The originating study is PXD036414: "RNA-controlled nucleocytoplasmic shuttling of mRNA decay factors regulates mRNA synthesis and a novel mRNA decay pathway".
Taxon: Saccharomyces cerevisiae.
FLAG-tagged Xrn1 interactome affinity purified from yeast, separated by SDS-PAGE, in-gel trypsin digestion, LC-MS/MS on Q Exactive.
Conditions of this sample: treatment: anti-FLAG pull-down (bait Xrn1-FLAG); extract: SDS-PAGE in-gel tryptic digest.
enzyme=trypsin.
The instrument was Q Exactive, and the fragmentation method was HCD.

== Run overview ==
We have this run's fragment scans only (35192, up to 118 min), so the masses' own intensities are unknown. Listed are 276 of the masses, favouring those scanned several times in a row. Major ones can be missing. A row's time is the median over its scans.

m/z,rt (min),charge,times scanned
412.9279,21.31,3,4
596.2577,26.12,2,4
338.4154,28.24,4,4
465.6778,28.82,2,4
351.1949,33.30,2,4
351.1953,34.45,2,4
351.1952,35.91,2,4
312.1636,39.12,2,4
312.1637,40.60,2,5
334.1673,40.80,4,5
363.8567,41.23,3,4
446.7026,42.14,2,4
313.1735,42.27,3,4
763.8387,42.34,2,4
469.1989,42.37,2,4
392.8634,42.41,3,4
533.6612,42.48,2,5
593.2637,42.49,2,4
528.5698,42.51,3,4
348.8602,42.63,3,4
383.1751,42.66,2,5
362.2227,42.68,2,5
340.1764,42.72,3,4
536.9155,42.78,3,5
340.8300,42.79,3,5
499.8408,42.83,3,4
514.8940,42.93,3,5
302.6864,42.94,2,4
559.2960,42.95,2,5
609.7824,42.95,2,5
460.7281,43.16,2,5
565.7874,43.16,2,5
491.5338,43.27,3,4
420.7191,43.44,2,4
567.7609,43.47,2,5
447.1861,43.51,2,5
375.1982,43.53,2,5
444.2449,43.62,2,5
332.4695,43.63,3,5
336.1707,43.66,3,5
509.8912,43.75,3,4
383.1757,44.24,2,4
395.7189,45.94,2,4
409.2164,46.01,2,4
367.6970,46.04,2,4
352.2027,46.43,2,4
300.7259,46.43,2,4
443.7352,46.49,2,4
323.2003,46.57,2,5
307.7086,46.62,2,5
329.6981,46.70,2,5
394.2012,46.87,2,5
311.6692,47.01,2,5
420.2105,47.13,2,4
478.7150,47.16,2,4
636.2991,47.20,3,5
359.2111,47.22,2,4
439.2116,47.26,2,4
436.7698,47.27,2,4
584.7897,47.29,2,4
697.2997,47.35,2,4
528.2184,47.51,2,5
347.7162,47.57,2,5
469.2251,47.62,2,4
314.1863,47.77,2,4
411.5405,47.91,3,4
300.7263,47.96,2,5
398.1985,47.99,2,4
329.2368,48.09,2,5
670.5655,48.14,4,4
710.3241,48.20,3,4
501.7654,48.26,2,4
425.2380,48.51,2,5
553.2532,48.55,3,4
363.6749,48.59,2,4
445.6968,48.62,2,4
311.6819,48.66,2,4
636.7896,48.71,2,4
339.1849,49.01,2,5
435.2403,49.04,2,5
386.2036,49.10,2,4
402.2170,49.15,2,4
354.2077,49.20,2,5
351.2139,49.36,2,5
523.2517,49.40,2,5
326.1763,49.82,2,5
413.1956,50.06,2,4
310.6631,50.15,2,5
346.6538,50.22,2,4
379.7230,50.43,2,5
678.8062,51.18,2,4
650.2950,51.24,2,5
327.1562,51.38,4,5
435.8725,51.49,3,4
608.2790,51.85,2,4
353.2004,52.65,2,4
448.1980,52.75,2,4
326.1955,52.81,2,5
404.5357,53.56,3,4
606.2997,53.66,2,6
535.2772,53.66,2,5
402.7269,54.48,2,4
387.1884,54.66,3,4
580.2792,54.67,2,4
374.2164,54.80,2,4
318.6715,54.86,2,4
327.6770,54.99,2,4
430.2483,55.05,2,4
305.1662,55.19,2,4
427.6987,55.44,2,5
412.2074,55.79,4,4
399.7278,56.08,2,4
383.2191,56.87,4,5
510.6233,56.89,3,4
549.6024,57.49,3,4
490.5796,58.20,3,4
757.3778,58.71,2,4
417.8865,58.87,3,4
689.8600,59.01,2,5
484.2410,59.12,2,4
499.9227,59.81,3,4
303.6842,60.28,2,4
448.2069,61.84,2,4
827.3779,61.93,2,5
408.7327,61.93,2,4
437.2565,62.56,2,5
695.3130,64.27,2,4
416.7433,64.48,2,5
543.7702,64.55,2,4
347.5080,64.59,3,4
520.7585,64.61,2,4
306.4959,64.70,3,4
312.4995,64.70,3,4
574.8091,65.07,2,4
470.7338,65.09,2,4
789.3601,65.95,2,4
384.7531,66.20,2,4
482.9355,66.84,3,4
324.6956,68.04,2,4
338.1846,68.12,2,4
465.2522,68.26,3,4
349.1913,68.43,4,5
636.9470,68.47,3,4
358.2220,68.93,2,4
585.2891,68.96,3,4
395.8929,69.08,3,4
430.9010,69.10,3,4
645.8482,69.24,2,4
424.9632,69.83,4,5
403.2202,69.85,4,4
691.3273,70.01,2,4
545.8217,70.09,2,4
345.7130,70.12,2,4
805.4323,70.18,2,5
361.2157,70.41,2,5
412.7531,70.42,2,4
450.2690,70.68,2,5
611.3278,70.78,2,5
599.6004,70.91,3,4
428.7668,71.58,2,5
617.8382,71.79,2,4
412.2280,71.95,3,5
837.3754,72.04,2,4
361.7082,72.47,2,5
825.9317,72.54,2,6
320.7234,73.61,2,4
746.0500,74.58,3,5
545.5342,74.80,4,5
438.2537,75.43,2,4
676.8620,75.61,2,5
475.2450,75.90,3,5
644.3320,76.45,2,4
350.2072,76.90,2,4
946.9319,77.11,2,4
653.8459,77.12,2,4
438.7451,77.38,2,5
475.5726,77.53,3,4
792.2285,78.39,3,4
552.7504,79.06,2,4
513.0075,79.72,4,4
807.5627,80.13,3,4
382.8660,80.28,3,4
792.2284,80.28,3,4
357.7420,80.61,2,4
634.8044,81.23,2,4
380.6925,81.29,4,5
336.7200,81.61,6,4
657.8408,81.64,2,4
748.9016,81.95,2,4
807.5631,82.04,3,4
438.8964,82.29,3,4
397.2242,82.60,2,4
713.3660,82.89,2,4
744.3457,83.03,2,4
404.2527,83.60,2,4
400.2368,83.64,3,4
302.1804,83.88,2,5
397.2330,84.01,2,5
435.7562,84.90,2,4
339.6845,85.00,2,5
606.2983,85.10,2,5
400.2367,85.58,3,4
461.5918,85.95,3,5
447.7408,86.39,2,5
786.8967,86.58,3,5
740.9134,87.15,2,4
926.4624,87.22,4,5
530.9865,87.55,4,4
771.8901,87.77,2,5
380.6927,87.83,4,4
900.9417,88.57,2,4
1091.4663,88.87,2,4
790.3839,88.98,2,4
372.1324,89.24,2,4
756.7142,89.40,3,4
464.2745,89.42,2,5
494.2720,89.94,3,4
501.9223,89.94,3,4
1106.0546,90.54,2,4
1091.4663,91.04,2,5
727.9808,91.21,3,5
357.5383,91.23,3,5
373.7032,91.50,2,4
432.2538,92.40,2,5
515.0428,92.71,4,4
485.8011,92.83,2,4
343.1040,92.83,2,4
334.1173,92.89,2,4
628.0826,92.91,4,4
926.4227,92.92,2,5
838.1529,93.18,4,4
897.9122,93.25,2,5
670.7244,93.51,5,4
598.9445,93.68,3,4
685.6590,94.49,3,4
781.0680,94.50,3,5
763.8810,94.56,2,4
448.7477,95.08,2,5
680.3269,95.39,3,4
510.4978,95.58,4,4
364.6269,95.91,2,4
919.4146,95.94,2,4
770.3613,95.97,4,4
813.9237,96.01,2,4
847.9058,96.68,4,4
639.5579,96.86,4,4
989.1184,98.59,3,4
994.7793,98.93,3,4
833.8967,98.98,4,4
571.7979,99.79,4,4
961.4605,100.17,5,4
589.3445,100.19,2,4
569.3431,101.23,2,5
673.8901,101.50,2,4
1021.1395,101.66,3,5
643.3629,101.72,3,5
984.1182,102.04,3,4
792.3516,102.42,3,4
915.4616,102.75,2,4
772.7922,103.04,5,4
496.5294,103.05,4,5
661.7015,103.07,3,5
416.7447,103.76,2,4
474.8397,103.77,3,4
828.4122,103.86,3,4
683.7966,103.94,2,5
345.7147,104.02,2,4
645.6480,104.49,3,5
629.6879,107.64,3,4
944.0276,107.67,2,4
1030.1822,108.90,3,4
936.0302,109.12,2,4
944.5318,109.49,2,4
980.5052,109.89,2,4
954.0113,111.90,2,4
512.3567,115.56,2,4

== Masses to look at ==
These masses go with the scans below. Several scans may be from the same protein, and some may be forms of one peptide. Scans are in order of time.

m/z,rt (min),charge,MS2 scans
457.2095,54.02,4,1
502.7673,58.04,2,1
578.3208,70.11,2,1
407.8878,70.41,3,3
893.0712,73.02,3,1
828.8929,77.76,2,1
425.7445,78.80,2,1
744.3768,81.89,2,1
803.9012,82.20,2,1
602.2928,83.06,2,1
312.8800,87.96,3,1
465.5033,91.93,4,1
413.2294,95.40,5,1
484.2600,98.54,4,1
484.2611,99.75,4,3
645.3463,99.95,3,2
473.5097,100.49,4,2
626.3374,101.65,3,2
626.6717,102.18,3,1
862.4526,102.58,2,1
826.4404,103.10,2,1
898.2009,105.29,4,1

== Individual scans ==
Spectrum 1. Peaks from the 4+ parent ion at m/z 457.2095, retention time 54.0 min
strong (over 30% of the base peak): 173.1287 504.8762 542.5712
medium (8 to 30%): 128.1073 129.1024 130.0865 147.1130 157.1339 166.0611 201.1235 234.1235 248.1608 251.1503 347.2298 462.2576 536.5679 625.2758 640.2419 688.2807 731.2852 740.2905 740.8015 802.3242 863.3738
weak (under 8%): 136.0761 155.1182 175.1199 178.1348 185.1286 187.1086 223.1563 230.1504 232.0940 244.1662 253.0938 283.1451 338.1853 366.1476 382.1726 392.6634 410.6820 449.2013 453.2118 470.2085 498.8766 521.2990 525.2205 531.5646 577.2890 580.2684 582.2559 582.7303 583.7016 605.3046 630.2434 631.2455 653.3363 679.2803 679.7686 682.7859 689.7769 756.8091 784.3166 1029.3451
Proposed peptide: SILHNC[Carbamidomethyl]THGNDDDVTK (99%)
Explained peaks: 129.1024 y1-H2O; 130.0865 y1-NH3; 147.1130 y1; 173.1287 a2; 201.1235 b2; 223.1563 LH-CO internal; 230.1504 y2-H2O; 248.1608 y2; 251.1503 LH internal; 347.2298 y3; 462.2576 y4; 504.8762 y13+++; 525.2205 LHNC[Carbamidomethyl] internal; 542.5712 y14+++; 577.2890 y5; 580.2684 y15+++; 625.2758 b11++; 679.2803 y12-H2O++; 679.7686 y12-NH3++; 682.7859 b12++; 688.2807 y12++; 756.8091 y13++; 863.3738 y8

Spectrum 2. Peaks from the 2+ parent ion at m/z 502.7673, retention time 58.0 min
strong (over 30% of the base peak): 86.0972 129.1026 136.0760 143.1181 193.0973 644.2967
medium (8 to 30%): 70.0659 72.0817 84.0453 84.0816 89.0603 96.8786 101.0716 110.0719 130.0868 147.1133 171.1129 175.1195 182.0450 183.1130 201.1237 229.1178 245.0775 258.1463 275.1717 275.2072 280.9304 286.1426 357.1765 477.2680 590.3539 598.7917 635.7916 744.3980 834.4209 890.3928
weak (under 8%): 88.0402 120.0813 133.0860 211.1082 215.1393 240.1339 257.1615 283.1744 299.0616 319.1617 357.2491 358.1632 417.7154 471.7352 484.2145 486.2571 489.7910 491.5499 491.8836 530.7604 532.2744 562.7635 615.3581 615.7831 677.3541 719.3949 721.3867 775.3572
Proposed peptide: GLDELSDKK (99%)
Explained peaks: 84.0453 immonium E-H2O; 84.0816 immonium K-NH3; 86.0972 immonium L/I; 88.0402 immonium D; 129.1026 y1-H2O; 130.0868 y1-NH3; 143.1181 a2; 147.1133 y1; 171.1129 b2; 258.1463 a3; 275.2072 y2; 286.1426 b3; 358.1632 LDE internal; 417.7154 y7++; 477.2680 y4; 590.3539 y5; 719.3949 y6; 834.4209 y7

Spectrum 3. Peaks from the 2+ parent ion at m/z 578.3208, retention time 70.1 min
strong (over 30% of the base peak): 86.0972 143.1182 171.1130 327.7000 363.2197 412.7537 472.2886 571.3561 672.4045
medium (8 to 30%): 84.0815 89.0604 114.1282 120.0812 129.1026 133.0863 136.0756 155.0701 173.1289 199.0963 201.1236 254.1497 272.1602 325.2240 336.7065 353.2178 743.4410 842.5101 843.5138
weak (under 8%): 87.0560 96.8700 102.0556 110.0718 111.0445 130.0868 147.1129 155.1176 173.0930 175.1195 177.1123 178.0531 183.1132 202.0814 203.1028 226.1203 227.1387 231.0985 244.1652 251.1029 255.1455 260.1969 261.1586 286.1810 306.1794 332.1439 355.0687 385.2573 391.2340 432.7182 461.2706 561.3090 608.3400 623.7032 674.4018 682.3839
Proposed peptide: no peptide assigned

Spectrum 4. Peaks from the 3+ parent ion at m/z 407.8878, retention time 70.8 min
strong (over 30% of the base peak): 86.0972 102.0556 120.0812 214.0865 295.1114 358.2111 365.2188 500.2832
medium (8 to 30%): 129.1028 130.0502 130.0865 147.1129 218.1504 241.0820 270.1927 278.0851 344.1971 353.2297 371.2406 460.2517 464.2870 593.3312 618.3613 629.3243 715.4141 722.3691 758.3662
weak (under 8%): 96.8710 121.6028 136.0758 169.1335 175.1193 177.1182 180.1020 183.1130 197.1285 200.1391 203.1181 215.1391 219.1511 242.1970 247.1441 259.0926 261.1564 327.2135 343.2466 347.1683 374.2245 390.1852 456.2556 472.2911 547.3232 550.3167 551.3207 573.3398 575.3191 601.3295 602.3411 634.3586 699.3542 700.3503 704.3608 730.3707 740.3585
Proposed peptide: RLTEEEVFAK (99%)
Explained peaks: 86.0972 immonium L/I; 102.0556 immonium E; 120.0812 immonium F; 129.1028 y1-H2O; 130.0865 y1-NH3; 147.1129 y1; 177.1182 b3-H2O++; 183.1130 y3++; 197.1285 LT-H2O internal; 200.1391 y2-H2O; 215.1391 LT internal; 218.1504 y2; 219.1511 VF-CO internal; 241.0820 EE-H2O internal; 242.1970 a2; 247.1441 VF internal; 259.0926 EE internal; 270.1927 b2; 343.2466 a3; 353.2297 b3-H2O; 365.2188 y3; 371.2406 b3; 464.2870 y4; 472.2911 a4; 500.2832 b4; 575.3191 y5-H2O; 593.3312 y5; 601.3295 a5; 629.3243 b5; 704.3608 y6-H2O; 722.3691 y6; 730.3707 a6; 740.3585 b6-H2O; 758.3662 b6

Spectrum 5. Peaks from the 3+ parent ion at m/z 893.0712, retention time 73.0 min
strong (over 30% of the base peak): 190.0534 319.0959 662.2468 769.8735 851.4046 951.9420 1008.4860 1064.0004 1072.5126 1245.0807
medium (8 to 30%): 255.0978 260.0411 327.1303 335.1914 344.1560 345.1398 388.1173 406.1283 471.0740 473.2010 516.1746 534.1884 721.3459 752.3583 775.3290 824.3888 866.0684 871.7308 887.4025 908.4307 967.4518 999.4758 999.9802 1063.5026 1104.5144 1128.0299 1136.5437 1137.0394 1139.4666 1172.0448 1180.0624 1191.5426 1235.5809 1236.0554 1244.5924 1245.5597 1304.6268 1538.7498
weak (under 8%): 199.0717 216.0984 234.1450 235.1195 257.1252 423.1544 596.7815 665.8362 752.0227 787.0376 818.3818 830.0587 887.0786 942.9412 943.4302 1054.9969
Proposed peptide: [Acetyl]-M[Oxidation]ESQQLSNYPHISHGSAC[Carbamidomethyl]ASVTSK (99%)
Explained peaks: 190.0534 b1; 216.0984 SQ internal; 234.1450 y2; 235.1195 PH internal; 255.0978 b2-CH4SO; 257.1252 QQ internal; 319.0959 b2; 327.1303 ESQ-H2O internal; 335.1914 y3; 344.1560 SQQ internal; 345.1398 ESQ internal; 388.1173 b3-H2O; 406.1283 b3; 473.2010 ESQQ internal; 516.1746 b4-H2O; 534.1884 b4; 662.2468 b5; 721.3459 y14++; 752.3583 y7; 769.8735 y15++; 775.3290 b6; 787.0376 y22+++; 830.0587 y23+++; 851.4046 y16++; 887.4025 precursor-NH3+++; 908.4307 y17++; 942.9412 y18-H2O++; 943.4302 y18-NH3++; 951.9420 y18++; 967.4518 y10; 999.4758 y19-H2O++; 999.9802 y19-NH3++; 1008.4860 y19++; 1063.5026 y20-H2O++; 1064.0004 y20-NH3++; 1072.5126 y20++; 1104.5144 y11; 1128.0299 y21-NH3++; 1136.5437 y21++; 1137.0394 y21++ isotope; 1139.4666 b9; 1180.0624 y22++; 1191.5426 y12; 1235.5809 y23-H2O++; 1304.6268 y13; 1538.7498 y15

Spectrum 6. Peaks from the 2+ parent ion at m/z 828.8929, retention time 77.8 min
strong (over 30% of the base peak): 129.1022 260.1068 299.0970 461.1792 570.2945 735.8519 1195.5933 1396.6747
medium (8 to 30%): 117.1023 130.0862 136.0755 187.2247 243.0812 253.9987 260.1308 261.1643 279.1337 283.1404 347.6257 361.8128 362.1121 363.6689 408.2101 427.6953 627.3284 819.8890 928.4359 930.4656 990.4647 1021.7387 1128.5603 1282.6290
Proposed peptide: VC[Carbamidomethyl]NSPGLVGSDPYYK isolated at M+1 (90%)
Explained peaks: 129.1022 y1-H2O; 130.0862 y1-NH3; 136.0755 immonium Y; 260.1068 b2; 362.1121 C[Carbamidomethyl]NS internal; 461.1792 b4; 570.2945 y4; 819.8890 precursor-NH3++; 928.4359 y8; 1195.5933 y11; 1282.6290 y12; 1396.6747 y13

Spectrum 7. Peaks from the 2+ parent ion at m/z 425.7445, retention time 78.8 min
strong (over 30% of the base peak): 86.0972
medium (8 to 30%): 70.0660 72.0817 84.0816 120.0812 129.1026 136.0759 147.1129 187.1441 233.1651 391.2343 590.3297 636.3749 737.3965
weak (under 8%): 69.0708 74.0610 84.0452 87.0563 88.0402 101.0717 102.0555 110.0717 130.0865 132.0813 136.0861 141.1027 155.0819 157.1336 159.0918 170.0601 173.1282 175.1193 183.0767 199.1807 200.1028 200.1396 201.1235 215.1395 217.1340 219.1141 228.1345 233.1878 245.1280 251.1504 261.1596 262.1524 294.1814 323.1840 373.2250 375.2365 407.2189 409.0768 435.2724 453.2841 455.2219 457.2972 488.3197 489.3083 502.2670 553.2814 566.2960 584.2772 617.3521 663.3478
Proposed peptide: IFAQPFK (98%)
Explained peaks: 70.0660 immonium P; 84.0452 immonium Q-NH3; 84.0816 immonium K-NH3; 86.0972 immonium L/I; 101.0717 immonium Q; 120.0812 immonium F; 129.1026 y1-H2O; 130.0865 y1-NH3; 147.1129 y1; 200.1028 AQ internal; 217.1340 PF-CO internal; 219.1141 FA internal; 233.1651 a2; 245.1280 PF internal; 261.1596 b2; 294.1814 y2; 373.2250 y3-H2O; 391.2343 y3; 502.2670 y4-NH3; 590.3297 y5; 737.3965 y6

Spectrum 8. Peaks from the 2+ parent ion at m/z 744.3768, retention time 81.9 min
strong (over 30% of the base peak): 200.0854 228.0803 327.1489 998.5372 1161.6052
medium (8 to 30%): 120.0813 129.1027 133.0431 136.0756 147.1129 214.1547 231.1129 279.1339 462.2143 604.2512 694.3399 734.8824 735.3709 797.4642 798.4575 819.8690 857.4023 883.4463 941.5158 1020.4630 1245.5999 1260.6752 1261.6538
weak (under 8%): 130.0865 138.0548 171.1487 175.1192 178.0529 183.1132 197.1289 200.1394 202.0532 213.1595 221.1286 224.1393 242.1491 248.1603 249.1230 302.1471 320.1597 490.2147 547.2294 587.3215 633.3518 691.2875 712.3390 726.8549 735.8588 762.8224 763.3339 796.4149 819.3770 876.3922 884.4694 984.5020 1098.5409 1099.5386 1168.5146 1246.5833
Proposed peptide: QLFNTSYGQSITK isolated at M+1 (70%); QLFN[Deamidated]TSYGQSITK (20%)
Explained peaks for the first candidate: 120.0813 immonium F; 129.1027 y1-H2O; 130.0865 y1-NH3; 136.0756 immonium Y; 147.1129 y1; 214.1547 a2; 224.1393 b2-H2O; 242.1491 b2; 248.1603 y2; 633.3518 y6; 734.8824 precursor-H2O++; 735.3709 precursor-NH3++; 796.4149 y7; 883.4463 y8; 984.5020 y9; 1098.5409 y10; 1099.5386 y10 isotope; 1245.5999 y11

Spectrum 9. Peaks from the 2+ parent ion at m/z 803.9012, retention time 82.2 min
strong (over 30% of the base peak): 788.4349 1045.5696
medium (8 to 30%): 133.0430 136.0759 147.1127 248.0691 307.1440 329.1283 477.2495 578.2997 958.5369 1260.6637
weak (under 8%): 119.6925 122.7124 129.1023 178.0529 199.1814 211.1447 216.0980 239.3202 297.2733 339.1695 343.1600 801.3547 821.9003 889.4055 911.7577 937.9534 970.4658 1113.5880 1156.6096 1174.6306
Proposed peptide: VSC[Carbamidomethyl]SQSGIPLTGLC[Carbamidomethyl]K (99%)
Explained peaks: 129.1023 y1-H2O; 133.0430 immonium C(cam); 147.1127 y1; 211.1447 IP internal; 216.0980 SQ internal; 248.0691 SC[Carbamidomethyl] internal; 307.1440 y2; 329.1283 b3-H2O; 477.2495 y4; 578.2997 y5; 788.4349 y7; 801.3547 b8-H2O; 958.5369 y9; 1045.5696 y10; 1156.6096 y11-NH3; 1260.6637 y12

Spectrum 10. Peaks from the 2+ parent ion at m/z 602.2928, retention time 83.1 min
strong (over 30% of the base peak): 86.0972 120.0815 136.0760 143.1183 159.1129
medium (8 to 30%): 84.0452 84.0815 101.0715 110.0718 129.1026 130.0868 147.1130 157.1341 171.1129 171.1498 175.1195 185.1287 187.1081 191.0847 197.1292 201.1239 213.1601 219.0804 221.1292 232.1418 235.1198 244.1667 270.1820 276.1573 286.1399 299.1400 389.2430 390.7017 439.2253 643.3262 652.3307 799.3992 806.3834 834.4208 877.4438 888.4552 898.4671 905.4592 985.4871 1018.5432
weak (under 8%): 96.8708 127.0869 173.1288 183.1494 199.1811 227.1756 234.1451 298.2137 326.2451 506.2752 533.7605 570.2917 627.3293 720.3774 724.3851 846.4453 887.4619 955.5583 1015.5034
Proposed peptide: M[Oxidation]ASVFENYVK (99%)
Explained peaks: 84.0452 immonium E-H2O; 84.0815 immonium K-NH3; 120.0815 immonium F; 129.1026 y1-H2O; 130.0868 y1-NH3; 136.0760 immonium Y; 147.1130 y1; 191.0847 a2; 219.0804 b2; 570.2917 precursor-CH4SO++; 652.3307 y5; 799.3992 y6; 898.4671 y7

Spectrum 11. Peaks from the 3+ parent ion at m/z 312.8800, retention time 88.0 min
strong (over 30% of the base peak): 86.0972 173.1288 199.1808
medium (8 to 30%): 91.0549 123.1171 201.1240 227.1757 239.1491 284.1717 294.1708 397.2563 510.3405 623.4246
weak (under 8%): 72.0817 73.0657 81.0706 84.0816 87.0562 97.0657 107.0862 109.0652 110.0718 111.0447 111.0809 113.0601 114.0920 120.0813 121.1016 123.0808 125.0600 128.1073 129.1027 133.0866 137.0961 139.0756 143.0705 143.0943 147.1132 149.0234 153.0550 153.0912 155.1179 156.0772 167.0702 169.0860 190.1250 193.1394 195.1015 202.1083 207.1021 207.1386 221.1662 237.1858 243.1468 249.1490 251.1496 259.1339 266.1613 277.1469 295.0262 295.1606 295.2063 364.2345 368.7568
Proposed peptide: SILLILHK (99%)
Explained peaks: 84.0816 immonium K-NH3; 86.0972 immonium L/I; 110.0718 immonium H; 129.1027 y1-H2O; 147.1132 y1; 173.1288 a2; 199.1808 IL-CO internal; 201.1240 b2; 227.1757 IL internal; 251.1496 LH internal; 266.1613 y2-H2O; 284.1717 y2; 364.2345 ILH internal; 368.7568 y6++; 397.2563 y3; 510.3405 y4; 623.4246 y5

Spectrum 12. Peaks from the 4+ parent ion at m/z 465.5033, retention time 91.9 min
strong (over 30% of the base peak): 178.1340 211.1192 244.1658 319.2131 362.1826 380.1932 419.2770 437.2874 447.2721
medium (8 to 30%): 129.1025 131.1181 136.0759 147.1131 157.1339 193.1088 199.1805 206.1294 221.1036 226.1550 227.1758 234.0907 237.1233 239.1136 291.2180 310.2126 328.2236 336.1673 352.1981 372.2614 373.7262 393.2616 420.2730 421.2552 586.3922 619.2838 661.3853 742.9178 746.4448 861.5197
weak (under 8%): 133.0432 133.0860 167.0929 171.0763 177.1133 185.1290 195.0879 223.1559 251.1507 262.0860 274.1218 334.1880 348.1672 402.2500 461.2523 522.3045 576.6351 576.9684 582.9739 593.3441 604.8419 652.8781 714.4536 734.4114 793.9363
Proposed peptide: IC[Carbamidomethyl]TYID[Dehydrated]HLFQTIKPK (85%)
Explained peaks: 129.1025 y1-H2O; 133.0432 immonium C(cam); 136.0759 immonium Y; 147.1131 y1; 226.1550 y2-H2O; 244.1658 y2; 274.1218 b2; 372.2614 y3; 586.3922 y5; 604.8419 y10++; 652.8781 y11-NH3++; 661.3853 y11++; 714.4536 y6; 742.9178 y12++; 861.5197 y7

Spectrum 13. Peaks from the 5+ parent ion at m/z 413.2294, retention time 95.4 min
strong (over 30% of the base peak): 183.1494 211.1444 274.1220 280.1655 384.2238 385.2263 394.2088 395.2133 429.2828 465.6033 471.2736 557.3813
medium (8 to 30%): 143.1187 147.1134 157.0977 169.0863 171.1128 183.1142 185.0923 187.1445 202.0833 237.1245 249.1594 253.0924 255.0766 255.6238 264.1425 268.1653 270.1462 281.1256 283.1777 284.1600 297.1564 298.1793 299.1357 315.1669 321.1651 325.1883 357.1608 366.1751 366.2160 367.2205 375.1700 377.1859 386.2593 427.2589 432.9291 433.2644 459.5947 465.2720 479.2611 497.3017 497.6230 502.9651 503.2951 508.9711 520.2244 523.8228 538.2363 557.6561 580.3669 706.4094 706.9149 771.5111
Compared with scan 12, the neutral mass is about 203.13 Da heavier. Shared peaks include scan 12's b2 and y1. Moved by the same mass, divided by the ion's charge: that scan's y10++ to 706.4094 (y11++ here).
Proposed peptide: IC[Carbamidomethyl]TYIDHLFQTIKPK[Carbamidomethyl]K (70%)
Explained peaks: 147.1134 y1; 274.1220 b2; 357.1608 b3-H2O; 375.1700 b3; 377.1859 FQT internal; 386.2593 y6++; 429.2828 y3; 432.9291 y10+++; 433.2644 y10+++ isotope; 471.2736 y11+++; 479.2611 IDHL internal; 508.9711 y12+++; 520.2244 b4-H2O; 523.8228 y8++; 538.2363 b4; 557.3813 y4; 580.3669 y9++; 706.4094 y11++; 706.9149 y11++ isotope; 771.5111 y6

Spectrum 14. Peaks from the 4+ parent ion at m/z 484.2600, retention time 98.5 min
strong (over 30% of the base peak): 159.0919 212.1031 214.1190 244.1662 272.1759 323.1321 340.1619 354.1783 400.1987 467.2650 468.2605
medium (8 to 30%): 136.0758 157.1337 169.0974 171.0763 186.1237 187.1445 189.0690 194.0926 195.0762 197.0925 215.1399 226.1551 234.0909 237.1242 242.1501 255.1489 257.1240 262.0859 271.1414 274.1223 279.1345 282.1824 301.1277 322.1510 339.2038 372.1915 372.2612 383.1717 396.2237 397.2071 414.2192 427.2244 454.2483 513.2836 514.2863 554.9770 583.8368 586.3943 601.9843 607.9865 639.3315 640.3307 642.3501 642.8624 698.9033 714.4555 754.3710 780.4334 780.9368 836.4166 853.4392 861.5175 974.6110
Proposed peptide: IC[Carbamidomethyl]TYIDH[Carbamidomethyl]LFQTIKPK (25%); IC[Carbamidomethyl]TYID[Carbamidomethyl]HLFQTIKPK (15%)
Explained peaks for the first candidate: 136.0758 immonium Y; 226.1551 y2-H2O; 244.1662 y2; 274.1223 b2; 372.2612 y3; 586.3943 y5; 698.9033 y11++; 714.4555 y6; 780.4334 y12++; 780.9368 y12++ isotope; 861.5175 y7; 974.6110 y8

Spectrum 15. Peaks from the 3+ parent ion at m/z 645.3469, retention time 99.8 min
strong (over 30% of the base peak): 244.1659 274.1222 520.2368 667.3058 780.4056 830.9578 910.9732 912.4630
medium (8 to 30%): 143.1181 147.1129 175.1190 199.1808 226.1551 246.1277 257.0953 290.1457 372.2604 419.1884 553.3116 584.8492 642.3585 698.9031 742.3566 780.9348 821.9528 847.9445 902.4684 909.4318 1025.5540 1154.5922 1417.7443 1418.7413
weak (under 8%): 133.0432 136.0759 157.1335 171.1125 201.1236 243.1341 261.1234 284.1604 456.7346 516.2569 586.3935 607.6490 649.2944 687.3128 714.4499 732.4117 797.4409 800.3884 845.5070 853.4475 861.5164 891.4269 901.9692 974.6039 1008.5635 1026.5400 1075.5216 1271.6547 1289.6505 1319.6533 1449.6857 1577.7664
Against scan 12, this peptide measures about 75.03 Da heavier. The peaks in common include scan 12's b2, y1, y2, y3, y5, y6 and y7. Shifted by that mass, divided by the ion's charge: that scan's y10++ to 642.3585, y11++ to 698.9031.
Proposed peptide: IC[Carbamidomethyl]TYIDH[Carbamidomethyl]LFQTIKPK (85%); IC[Carbamidomethyl]TYID[Carbamidomethyl]HLFQTIKPK (5%)
Explained peaks for the first candidate: 133.0432 immonium C(cam); 136.0759 immonium Y; 147.1129 y1; 226.1551 y2-H2O; 244.1659 y2; 246.1277 a2; 274.1222 b2; 372.2604 y3; 584.8492 y9++; 586.3935 y5; 607.6490 y14+++; 642.3585 y10++; 698.9031 y11++; 714.4499 y6; 821.9528 y13-H2O++; 830.9578 y13++; 861.5164 y7; 901.9692 y14-H2O++; 902.4684 y14-H2O++ isotope; 910.9732 y14++; 974.6039 y8; 1449.6857 b11

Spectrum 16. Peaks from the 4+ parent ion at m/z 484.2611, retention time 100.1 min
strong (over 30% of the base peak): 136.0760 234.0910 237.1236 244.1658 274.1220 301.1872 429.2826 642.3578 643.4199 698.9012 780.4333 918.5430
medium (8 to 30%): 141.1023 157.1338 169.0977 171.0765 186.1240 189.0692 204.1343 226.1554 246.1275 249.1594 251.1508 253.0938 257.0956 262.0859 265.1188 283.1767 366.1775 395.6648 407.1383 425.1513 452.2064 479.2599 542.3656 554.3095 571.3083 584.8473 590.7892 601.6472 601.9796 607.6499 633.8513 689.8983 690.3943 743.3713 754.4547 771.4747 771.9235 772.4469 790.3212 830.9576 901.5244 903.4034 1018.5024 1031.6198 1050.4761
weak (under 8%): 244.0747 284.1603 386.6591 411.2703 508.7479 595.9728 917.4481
Same neutral mass as scan 15, in a different charge state and at about the same time. A modification may sit on another residue here, which would move the fragments between the two sites. Shared peaks include scan 15's b2, y9++, y10++, y11++, y13++ and y14+++.
Proposed peptide: IC[Carbamidomethyl]TYIDHLFQTIKPK[Carbamidomethyl] (70%)
Explained peaks: 136.0760 immonium Y; 186.1240 y1-H2O; 204.1343 y1; 226.1554 KP internal; 234.0910 C[Carbamidomethyl]T-CO internal; 237.1236 TY-CO internal; 244.0747 C[Carbamidomethyl]T-H2O internal; 246.1275 a2; 251.1508 HL internal; 253.0938 DH internal; 262.0859 C[Carbamidomethyl]T internal; 265.1188 TY internal; 274.1220 b2; 283.1767 y2-H2O; 284.1603 y2-NH3; 301.1872 y2; 366.1775 IDH internal; 407.1383 C[Carbamidomethyl]TY-H2O internal; 411.2703 y3-H2O; 425.1513 C[Carbamidomethyl]TY internal; 429.2826 y3; 452.2064 b7++; 479.2599 IDHL internal; 508.7479 b8++; 542.3656 y4; 554.3095 y13+++; 584.8473 y9++; 607.6499 y14+++; 633.8513 y10-NH3++; 642.3578 y10++; 643.4199 y5; 689.8983 y11-H2O++; 690.3943 y11-NH3++; 698.9012 y11++; 754.4547 y6-NH3; 771.4747 y6; 771.9235 y12-NH3++; 780.4333 y12++; 830.9576 y13++; 901.5244 y7-NH3; 903.4034 b7; 918.5430 y7; 1031.6198 y8

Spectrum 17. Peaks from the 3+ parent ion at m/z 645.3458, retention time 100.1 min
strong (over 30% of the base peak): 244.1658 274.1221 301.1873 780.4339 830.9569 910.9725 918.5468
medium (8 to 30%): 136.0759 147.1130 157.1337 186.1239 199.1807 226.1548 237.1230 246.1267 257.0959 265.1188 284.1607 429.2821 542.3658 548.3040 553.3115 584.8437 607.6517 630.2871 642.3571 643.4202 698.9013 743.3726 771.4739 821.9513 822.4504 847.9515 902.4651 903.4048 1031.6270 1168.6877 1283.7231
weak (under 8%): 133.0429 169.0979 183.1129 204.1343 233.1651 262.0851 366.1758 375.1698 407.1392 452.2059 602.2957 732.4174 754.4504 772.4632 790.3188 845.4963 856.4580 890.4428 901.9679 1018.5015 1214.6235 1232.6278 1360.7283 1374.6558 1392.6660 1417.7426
The same precursor as scan 15 and at about the same time. A modification may sit on another residue here, which would move the fragments between the two sites. Shared peaks include scan 15's b2, y9++, y10++, y11++, y13++, y14++ and y14+++.
Proposed peptide: IC[Carbamidomethyl]TYIDHLFQTIKPK[Carbamidomethyl] (55%); IC[Carbamidomethyl]TYIDHLFQTIK[Carbamidomethyl]PK (20%)
Explained peaks for the first candidate: 133.0429 immonium C(cam); 136.0759 immonium Y; 186.1239 y1-H2O; 204.1343 y1; 226.1548 KP internal; 237.1230 TY-CO internal; 246.1267 a2; 262.0851 C[Carbamidomethyl]T internal; 265.1188 TY internal; 274.1221 b2; 284.1607 y2-NH3; 301.1873 y2; 366.1758 IDH internal; 375.1698 b3; 429.2821 y3; 452.2059 b7++; 542.3658 y4; 584.8437 y9++; 607.6517 y14+++; 642.3571 y10++; 643.4202 y5; 698.9013 y11++; 754.4504 y6-NH3; 771.4739 y6; 780.4339 y12++; 821.9513 y13-H2O++; 822.4504 y13-NH3++; 830.9569 y13++; 901.9679 y14-H2O++; 902.4651 y14-NH3++; 903.4048 b7; 910.9725 y14++; 918.5468 y7; 1031.6270 y8; 1168.6877 y9; 1283.7231 y10; 1374.6558 b11-H2O; 1392.6660 b11

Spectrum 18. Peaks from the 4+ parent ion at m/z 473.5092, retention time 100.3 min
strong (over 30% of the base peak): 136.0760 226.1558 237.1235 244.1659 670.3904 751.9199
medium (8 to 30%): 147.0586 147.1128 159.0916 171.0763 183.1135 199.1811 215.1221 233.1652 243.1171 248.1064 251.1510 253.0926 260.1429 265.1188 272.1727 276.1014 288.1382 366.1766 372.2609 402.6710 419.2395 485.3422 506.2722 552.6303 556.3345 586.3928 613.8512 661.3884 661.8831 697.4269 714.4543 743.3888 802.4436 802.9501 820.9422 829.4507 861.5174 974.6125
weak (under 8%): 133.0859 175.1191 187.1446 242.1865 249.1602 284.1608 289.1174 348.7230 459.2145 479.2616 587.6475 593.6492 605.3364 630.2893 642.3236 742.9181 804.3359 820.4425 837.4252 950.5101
Relative to scan 15, the neutral mass is about 43.01 Da lighter. Recurring here: scan 15's y1, y2, y3, y5, y6, y7 and y8.
Proposed peptide: IC[Propionamide]TYIDHLFQTIKPK (75%)
Explained peaks: 136.0760 immonium Y; 147.1128 y1; 226.1558 y2-H2O; 237.1235 TY-CO internal; 242.1865 IK internal; 244.1659 y2; 248.1064 C[Propionamide]T-CO internal; 251.1510 HL internal; 253.0926 DH internal; 260.1429 a2; 265.1188 TY internal; 276.1014 C[Propionamide]T internal; 288.1382 b2; 348.7230 y6-H2O++; 366.1766 IDH internal; 372.2609 y3; 459.2145 b7++; 479.2616 IDHL internal; 485.3422 y4; 556.3345 y9++; 586.3928 y5; 605.3364 y10-NH3++; 613.8512 y10++; 661.3884 y11-H2O++; 661.8831 y11-NH3++; 670.3904 y11++; 697.4269 y6-NH3; 714.4543 y6; 742.9181 y12-H2O++; 751.9199 y12++; 802.4436 y13++; 802.9501 y13++ isotope; 861.5174 y7; 974.6125 y8

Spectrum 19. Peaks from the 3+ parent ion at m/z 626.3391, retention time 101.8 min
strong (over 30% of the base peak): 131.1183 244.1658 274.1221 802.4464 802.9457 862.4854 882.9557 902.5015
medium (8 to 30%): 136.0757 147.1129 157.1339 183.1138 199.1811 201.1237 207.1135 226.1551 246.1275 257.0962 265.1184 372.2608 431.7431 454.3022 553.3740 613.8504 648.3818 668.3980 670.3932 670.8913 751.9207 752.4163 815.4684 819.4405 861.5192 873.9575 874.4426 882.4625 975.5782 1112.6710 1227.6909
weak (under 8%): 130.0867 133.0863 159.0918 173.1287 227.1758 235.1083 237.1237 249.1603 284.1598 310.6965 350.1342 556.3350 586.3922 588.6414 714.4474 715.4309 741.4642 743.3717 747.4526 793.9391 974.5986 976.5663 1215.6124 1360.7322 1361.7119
Against scan 15, the neutral mass is about 57.02 Da lighter. Recurring here: scan 15's b2, y1, y2, y3, y5, y6, y7 and y8. Shifted by that mass, divided by the ion's charge: that scan's y9++ to 556.3350, y10++ to 613.8504, y11++ to 670.3932, y13++ to 802.4464, y14++ to 882.4625.
Proposed peptide: IC[Carbamidomethyl]TYIDHLFQTIKPK (99%)
Explained peaks: 130.0867 y1-NH3; 136.0757 immonium Y; 147.1129 y1; 226.1551 y2-H2O; 244.1658 y2; 246.1275 a2; 274.1221 b2; 372.2608 y3; 556.3350 y9++; 586.3922 y5; 588.6414 y14+++; 613.8504 y10++; 670.3932 y11++; 670.8913 y11++ isotope; 714.4474 y6; 751.9207 y12++; 752.4163 y12++ isotope; 793.9391 y13-NH3++; 802.4464 y13++; 802.9457 y13++ isotope; 861.5192 y7; 882.4625 y14++; 974.5986 y8
Probable co-eluting peptide: ILGHQVVDISFDVPLPK/3 at m/z 626.36, with 227.1758 b2; 454.3022 y4; 553.3740 y5; 648.3818 b6; 668.3980 y6; 747.4526 b7; 815.4684 y7; 902.5015 y8

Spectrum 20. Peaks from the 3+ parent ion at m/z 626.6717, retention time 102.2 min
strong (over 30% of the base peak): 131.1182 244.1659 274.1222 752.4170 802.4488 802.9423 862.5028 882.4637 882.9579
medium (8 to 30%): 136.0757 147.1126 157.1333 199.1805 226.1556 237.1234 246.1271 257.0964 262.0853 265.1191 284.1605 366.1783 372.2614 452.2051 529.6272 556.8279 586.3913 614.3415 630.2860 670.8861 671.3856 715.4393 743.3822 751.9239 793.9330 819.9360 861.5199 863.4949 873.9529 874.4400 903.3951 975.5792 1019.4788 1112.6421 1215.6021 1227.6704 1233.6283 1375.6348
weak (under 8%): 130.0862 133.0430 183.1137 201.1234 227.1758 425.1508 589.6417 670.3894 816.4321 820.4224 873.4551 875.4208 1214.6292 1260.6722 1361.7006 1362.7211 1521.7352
Against scan 19, the neutral mass is about 1.00 Da heavier. Recurring here: scan 19's b2, y1, y2, y3 and y5. Moved by the same mass, divided by the ion's charge: that scan's y6 to 715.4393, y7 to 862.5028, y8 to 975.5792, y9++ to 556.8279, y10++ to 614.3415.
Proposed peptide: IC[Carbamidomethyl]TYIDHLFQ[Deamidated]TIKPK (90%)
Explained peaks: 130.0862 y1-NH3; 133.0430 immonium C(cam); 136.0757 immonium Y; 147.1126 y1; 226.1556 y2-H2O; 237.1234 TY-CO internal; 244.1659 y2; 246.1271 a2; 262.0853 C[Carbamidomethyl]T internal; 265.1191 TY internal; 274.1222 b2; 366.1783 IDH internal; 372.2614 y3; 425.1508 C[Carbamidomethyl]TY internal; 452.2051 b7++; 556.8279 y9++; 586.3913 y5; 614.3415 y10++; 670.8861 y11++; 671.3856 y11++ isotope; 715.4393 y6; 752.4170 y12++; 793.9330 y13-H2O++; 802.9423 y13++; 862.5028 y7; 873.9529 y14-H2O++; 874.4400 y14-NH3++; 882.9579 y14++; 903.3951 b7; 975.5792 y8; 1112.6421 y9; 1227.6704 y10; 1375.6348 b11-H2O

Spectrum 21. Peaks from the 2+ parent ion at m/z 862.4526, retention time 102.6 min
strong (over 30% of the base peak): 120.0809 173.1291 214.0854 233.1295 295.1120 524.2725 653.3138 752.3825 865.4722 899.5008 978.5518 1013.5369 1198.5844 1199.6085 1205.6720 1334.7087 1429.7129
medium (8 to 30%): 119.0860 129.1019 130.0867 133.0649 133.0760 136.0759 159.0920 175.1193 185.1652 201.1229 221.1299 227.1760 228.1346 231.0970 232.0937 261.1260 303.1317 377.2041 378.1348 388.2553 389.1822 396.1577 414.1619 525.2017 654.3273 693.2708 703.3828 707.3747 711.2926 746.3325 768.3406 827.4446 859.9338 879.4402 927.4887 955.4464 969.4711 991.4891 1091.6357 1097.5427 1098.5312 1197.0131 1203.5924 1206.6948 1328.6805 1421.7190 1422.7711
Proposed peptide: SSGASENLIIVEFTEK (90%)
Explained peaks: 120.0809 immonium F; 129.1019 y1-H2O; 130.0867 y1-NH3; 214.0854 b3-H2O; 232.0937 b3; 303.1317 b4; 377.2041 y3; 524.2725 y4; 653.3138 y5; 746.3325 b8; 752.3825 y6; 865.4722 y7; 978.5518 y8; 1091.6357 y9; 1205.6720 y10; 1334.7087 y11

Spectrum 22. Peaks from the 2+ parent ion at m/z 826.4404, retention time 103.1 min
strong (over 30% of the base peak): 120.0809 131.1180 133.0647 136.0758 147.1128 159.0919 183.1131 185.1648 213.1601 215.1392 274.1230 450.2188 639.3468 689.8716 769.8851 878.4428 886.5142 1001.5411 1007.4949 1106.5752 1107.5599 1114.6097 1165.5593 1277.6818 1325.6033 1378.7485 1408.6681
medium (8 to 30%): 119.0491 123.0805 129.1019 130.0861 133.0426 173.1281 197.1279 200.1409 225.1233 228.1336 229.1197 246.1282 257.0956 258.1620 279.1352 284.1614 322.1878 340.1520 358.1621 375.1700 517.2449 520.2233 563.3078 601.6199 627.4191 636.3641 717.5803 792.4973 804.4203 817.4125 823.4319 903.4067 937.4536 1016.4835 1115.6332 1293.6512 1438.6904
Relative to scan 19, the neutral mass is about 225.13 Da lighter. The peaks in common include scan 19's b2 and y1. Moved by the same mass, divided by the ion's charge: scan 19's y12++ to 639.3468 (y10++ here), y13++ to 689.8716 (y11++ here), y14++ to 769.8851 (y12++ here).
Proposed peptide: IC[Carbamidomethyl]TYIDHLFQTIK (90%)
Explained peaks: 120.0809 immonium F; 129.1019 y1-H2O; 130.0861 y1-NH3; 133.0426 immonium C(cam); 136.0758 immonium Y; 147.1128 y1; 246.1282 a2; 274.1230 b2; 375.1700 b3; 520.2233 b4-H2O; 636.3641 y5; 639.3468 y10++; 689.8716 y11++; 769.8851 y12++; 817.4125 precursor-H2O++; 886.5142 y7; 903.4067 b7; 1001.5411 y8; 1016.4835 b8; 1114.6097 y9; 1277.6818 y10; 1378.7485 y11

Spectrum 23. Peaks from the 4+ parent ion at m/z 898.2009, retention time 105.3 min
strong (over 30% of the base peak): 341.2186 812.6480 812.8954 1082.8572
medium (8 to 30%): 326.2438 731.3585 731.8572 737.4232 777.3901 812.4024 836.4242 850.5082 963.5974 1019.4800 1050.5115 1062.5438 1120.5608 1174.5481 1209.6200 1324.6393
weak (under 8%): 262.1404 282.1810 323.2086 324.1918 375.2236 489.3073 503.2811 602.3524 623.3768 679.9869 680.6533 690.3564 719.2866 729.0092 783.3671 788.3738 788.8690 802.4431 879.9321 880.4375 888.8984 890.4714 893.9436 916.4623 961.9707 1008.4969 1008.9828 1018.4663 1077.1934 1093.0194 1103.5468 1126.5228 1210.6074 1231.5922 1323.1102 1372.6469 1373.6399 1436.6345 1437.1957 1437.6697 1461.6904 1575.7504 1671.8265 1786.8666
Proposed peptide: NLIPPTFRPLM[Oxidation]YDEQSPIHDFYPAEVQLDK (90%)
Explained peaks: 262.1404 y2; 323.2086 b3-H2O; 324.1918 b3-NH3; 341.2186 b3; 375.2236 y3; 503.2811 y4; 602.3524 y5; 731.3585 y12++; 731.8572 y12++ isotope; 802.4431 y7; 836.4242 y14++; 879.9321 y15++; 880.4375 y15++ isotope; 893.9436 precursor-NH3++++; 916.4623 b15++; 1008.4969 b17++; 1062.5438 y9; 1209.6200 y10; 1324.6393 y11; 1461.6904 y12; 1671.8265 y14

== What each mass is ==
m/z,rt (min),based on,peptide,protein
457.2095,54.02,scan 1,SILHNC[Carbamidomethyl]THGNDDDVTK,XRN1
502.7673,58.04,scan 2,GLDELSDKK,TCB2
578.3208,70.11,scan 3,no label,-
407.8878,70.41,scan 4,RLTEEEVFAK,XRN1
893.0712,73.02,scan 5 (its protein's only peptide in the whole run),[Acetyl]-M[Oxidation]ESQQLSNYPHISHGSAC[Carbamidomethyl]ASVTSK,TY1B-PR2 (or a close relative) (rests on one peptide)
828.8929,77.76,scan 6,VC[Carbamidomethyl]NSPGLVGSDPYYK isolated at M+1,RDH54
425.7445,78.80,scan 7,IFAQPFK,NOC4
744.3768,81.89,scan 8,QLFNTSYGQSITK isolated at M+1 (uncertain),RCO1
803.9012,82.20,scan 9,VSC[Carbamidomethyl]SQSGIPLTGLC[Carbamidomethyl]K,RDH54
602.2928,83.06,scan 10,M[Oxidation]ASVFENYVK,CDC53
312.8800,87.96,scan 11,SILLILHK,NOC4
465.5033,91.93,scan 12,IC[Carbamidomethyl]TYID[Dehydrated]HLFQTIKPK,XRN1
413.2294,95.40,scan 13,IC[Carbamidomethyl]TYIDHLFQTIKPK[Carbamidomethyl]K (uncertain),"XRN1, if the peptide is right"
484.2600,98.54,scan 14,IC[Carbamidomethyl]TYIDH[Carbamidomethyl]LFQTIKPK (only a guess),"XRN1, if the peptide is right"
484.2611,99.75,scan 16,IC[Carbamidomethyl]TYIDHLFQTIKPK[Carbamidomethyl] (uncertain),"XRN1, if the peptide is right"
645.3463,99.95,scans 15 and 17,IC[Carbamidomethyl]TYIDH[Carbamidomethyl]LFQTIKPK (site uncertain),XRN1
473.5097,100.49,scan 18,IC[Propionamide]TYIDHLFQTIKPK (uncertain),"XRN1, if the peptide is right"
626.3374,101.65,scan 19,IC[Carbamidomethyl]TYIDHLFQTIKPK,XRN1
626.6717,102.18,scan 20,IC[Carbamidomethyl]TYIDHLFQ[Deamidated]TIKPK,XRN1
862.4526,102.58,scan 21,SSGASENLIIVEFTEK,NOC4
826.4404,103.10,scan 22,IC[Carbamidomethyl]TYIDHLFQTIK,XRN1
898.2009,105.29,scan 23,NLIPPTFRPLM[Oxidation]YDEQSPIHDFYPAEVQLDK,a variant or close relative of XRN1

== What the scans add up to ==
- Scans 1, 4, 12, 15, 19, 20, 22 and 23: 5 peptides of 5'-3' exoribonuclease 1 (XRN1, P22147) or of its close relatives. Scans 13, 14, 16, 17 and 18 may belong here too.
- Scans 6 and 9: 2 peptides of DNA repair and recombination protein RDH54 (RDH54, P38086). These scans cover residues 373-387 and 631-645 of its 958 residues.
- Scans 7, 11 and 21: 3 peptides of Nucleolar complex protein 4 (NOC4, Q06512). These scans cover residues 168-183, 276-283 and 483-489 of its 552 residues.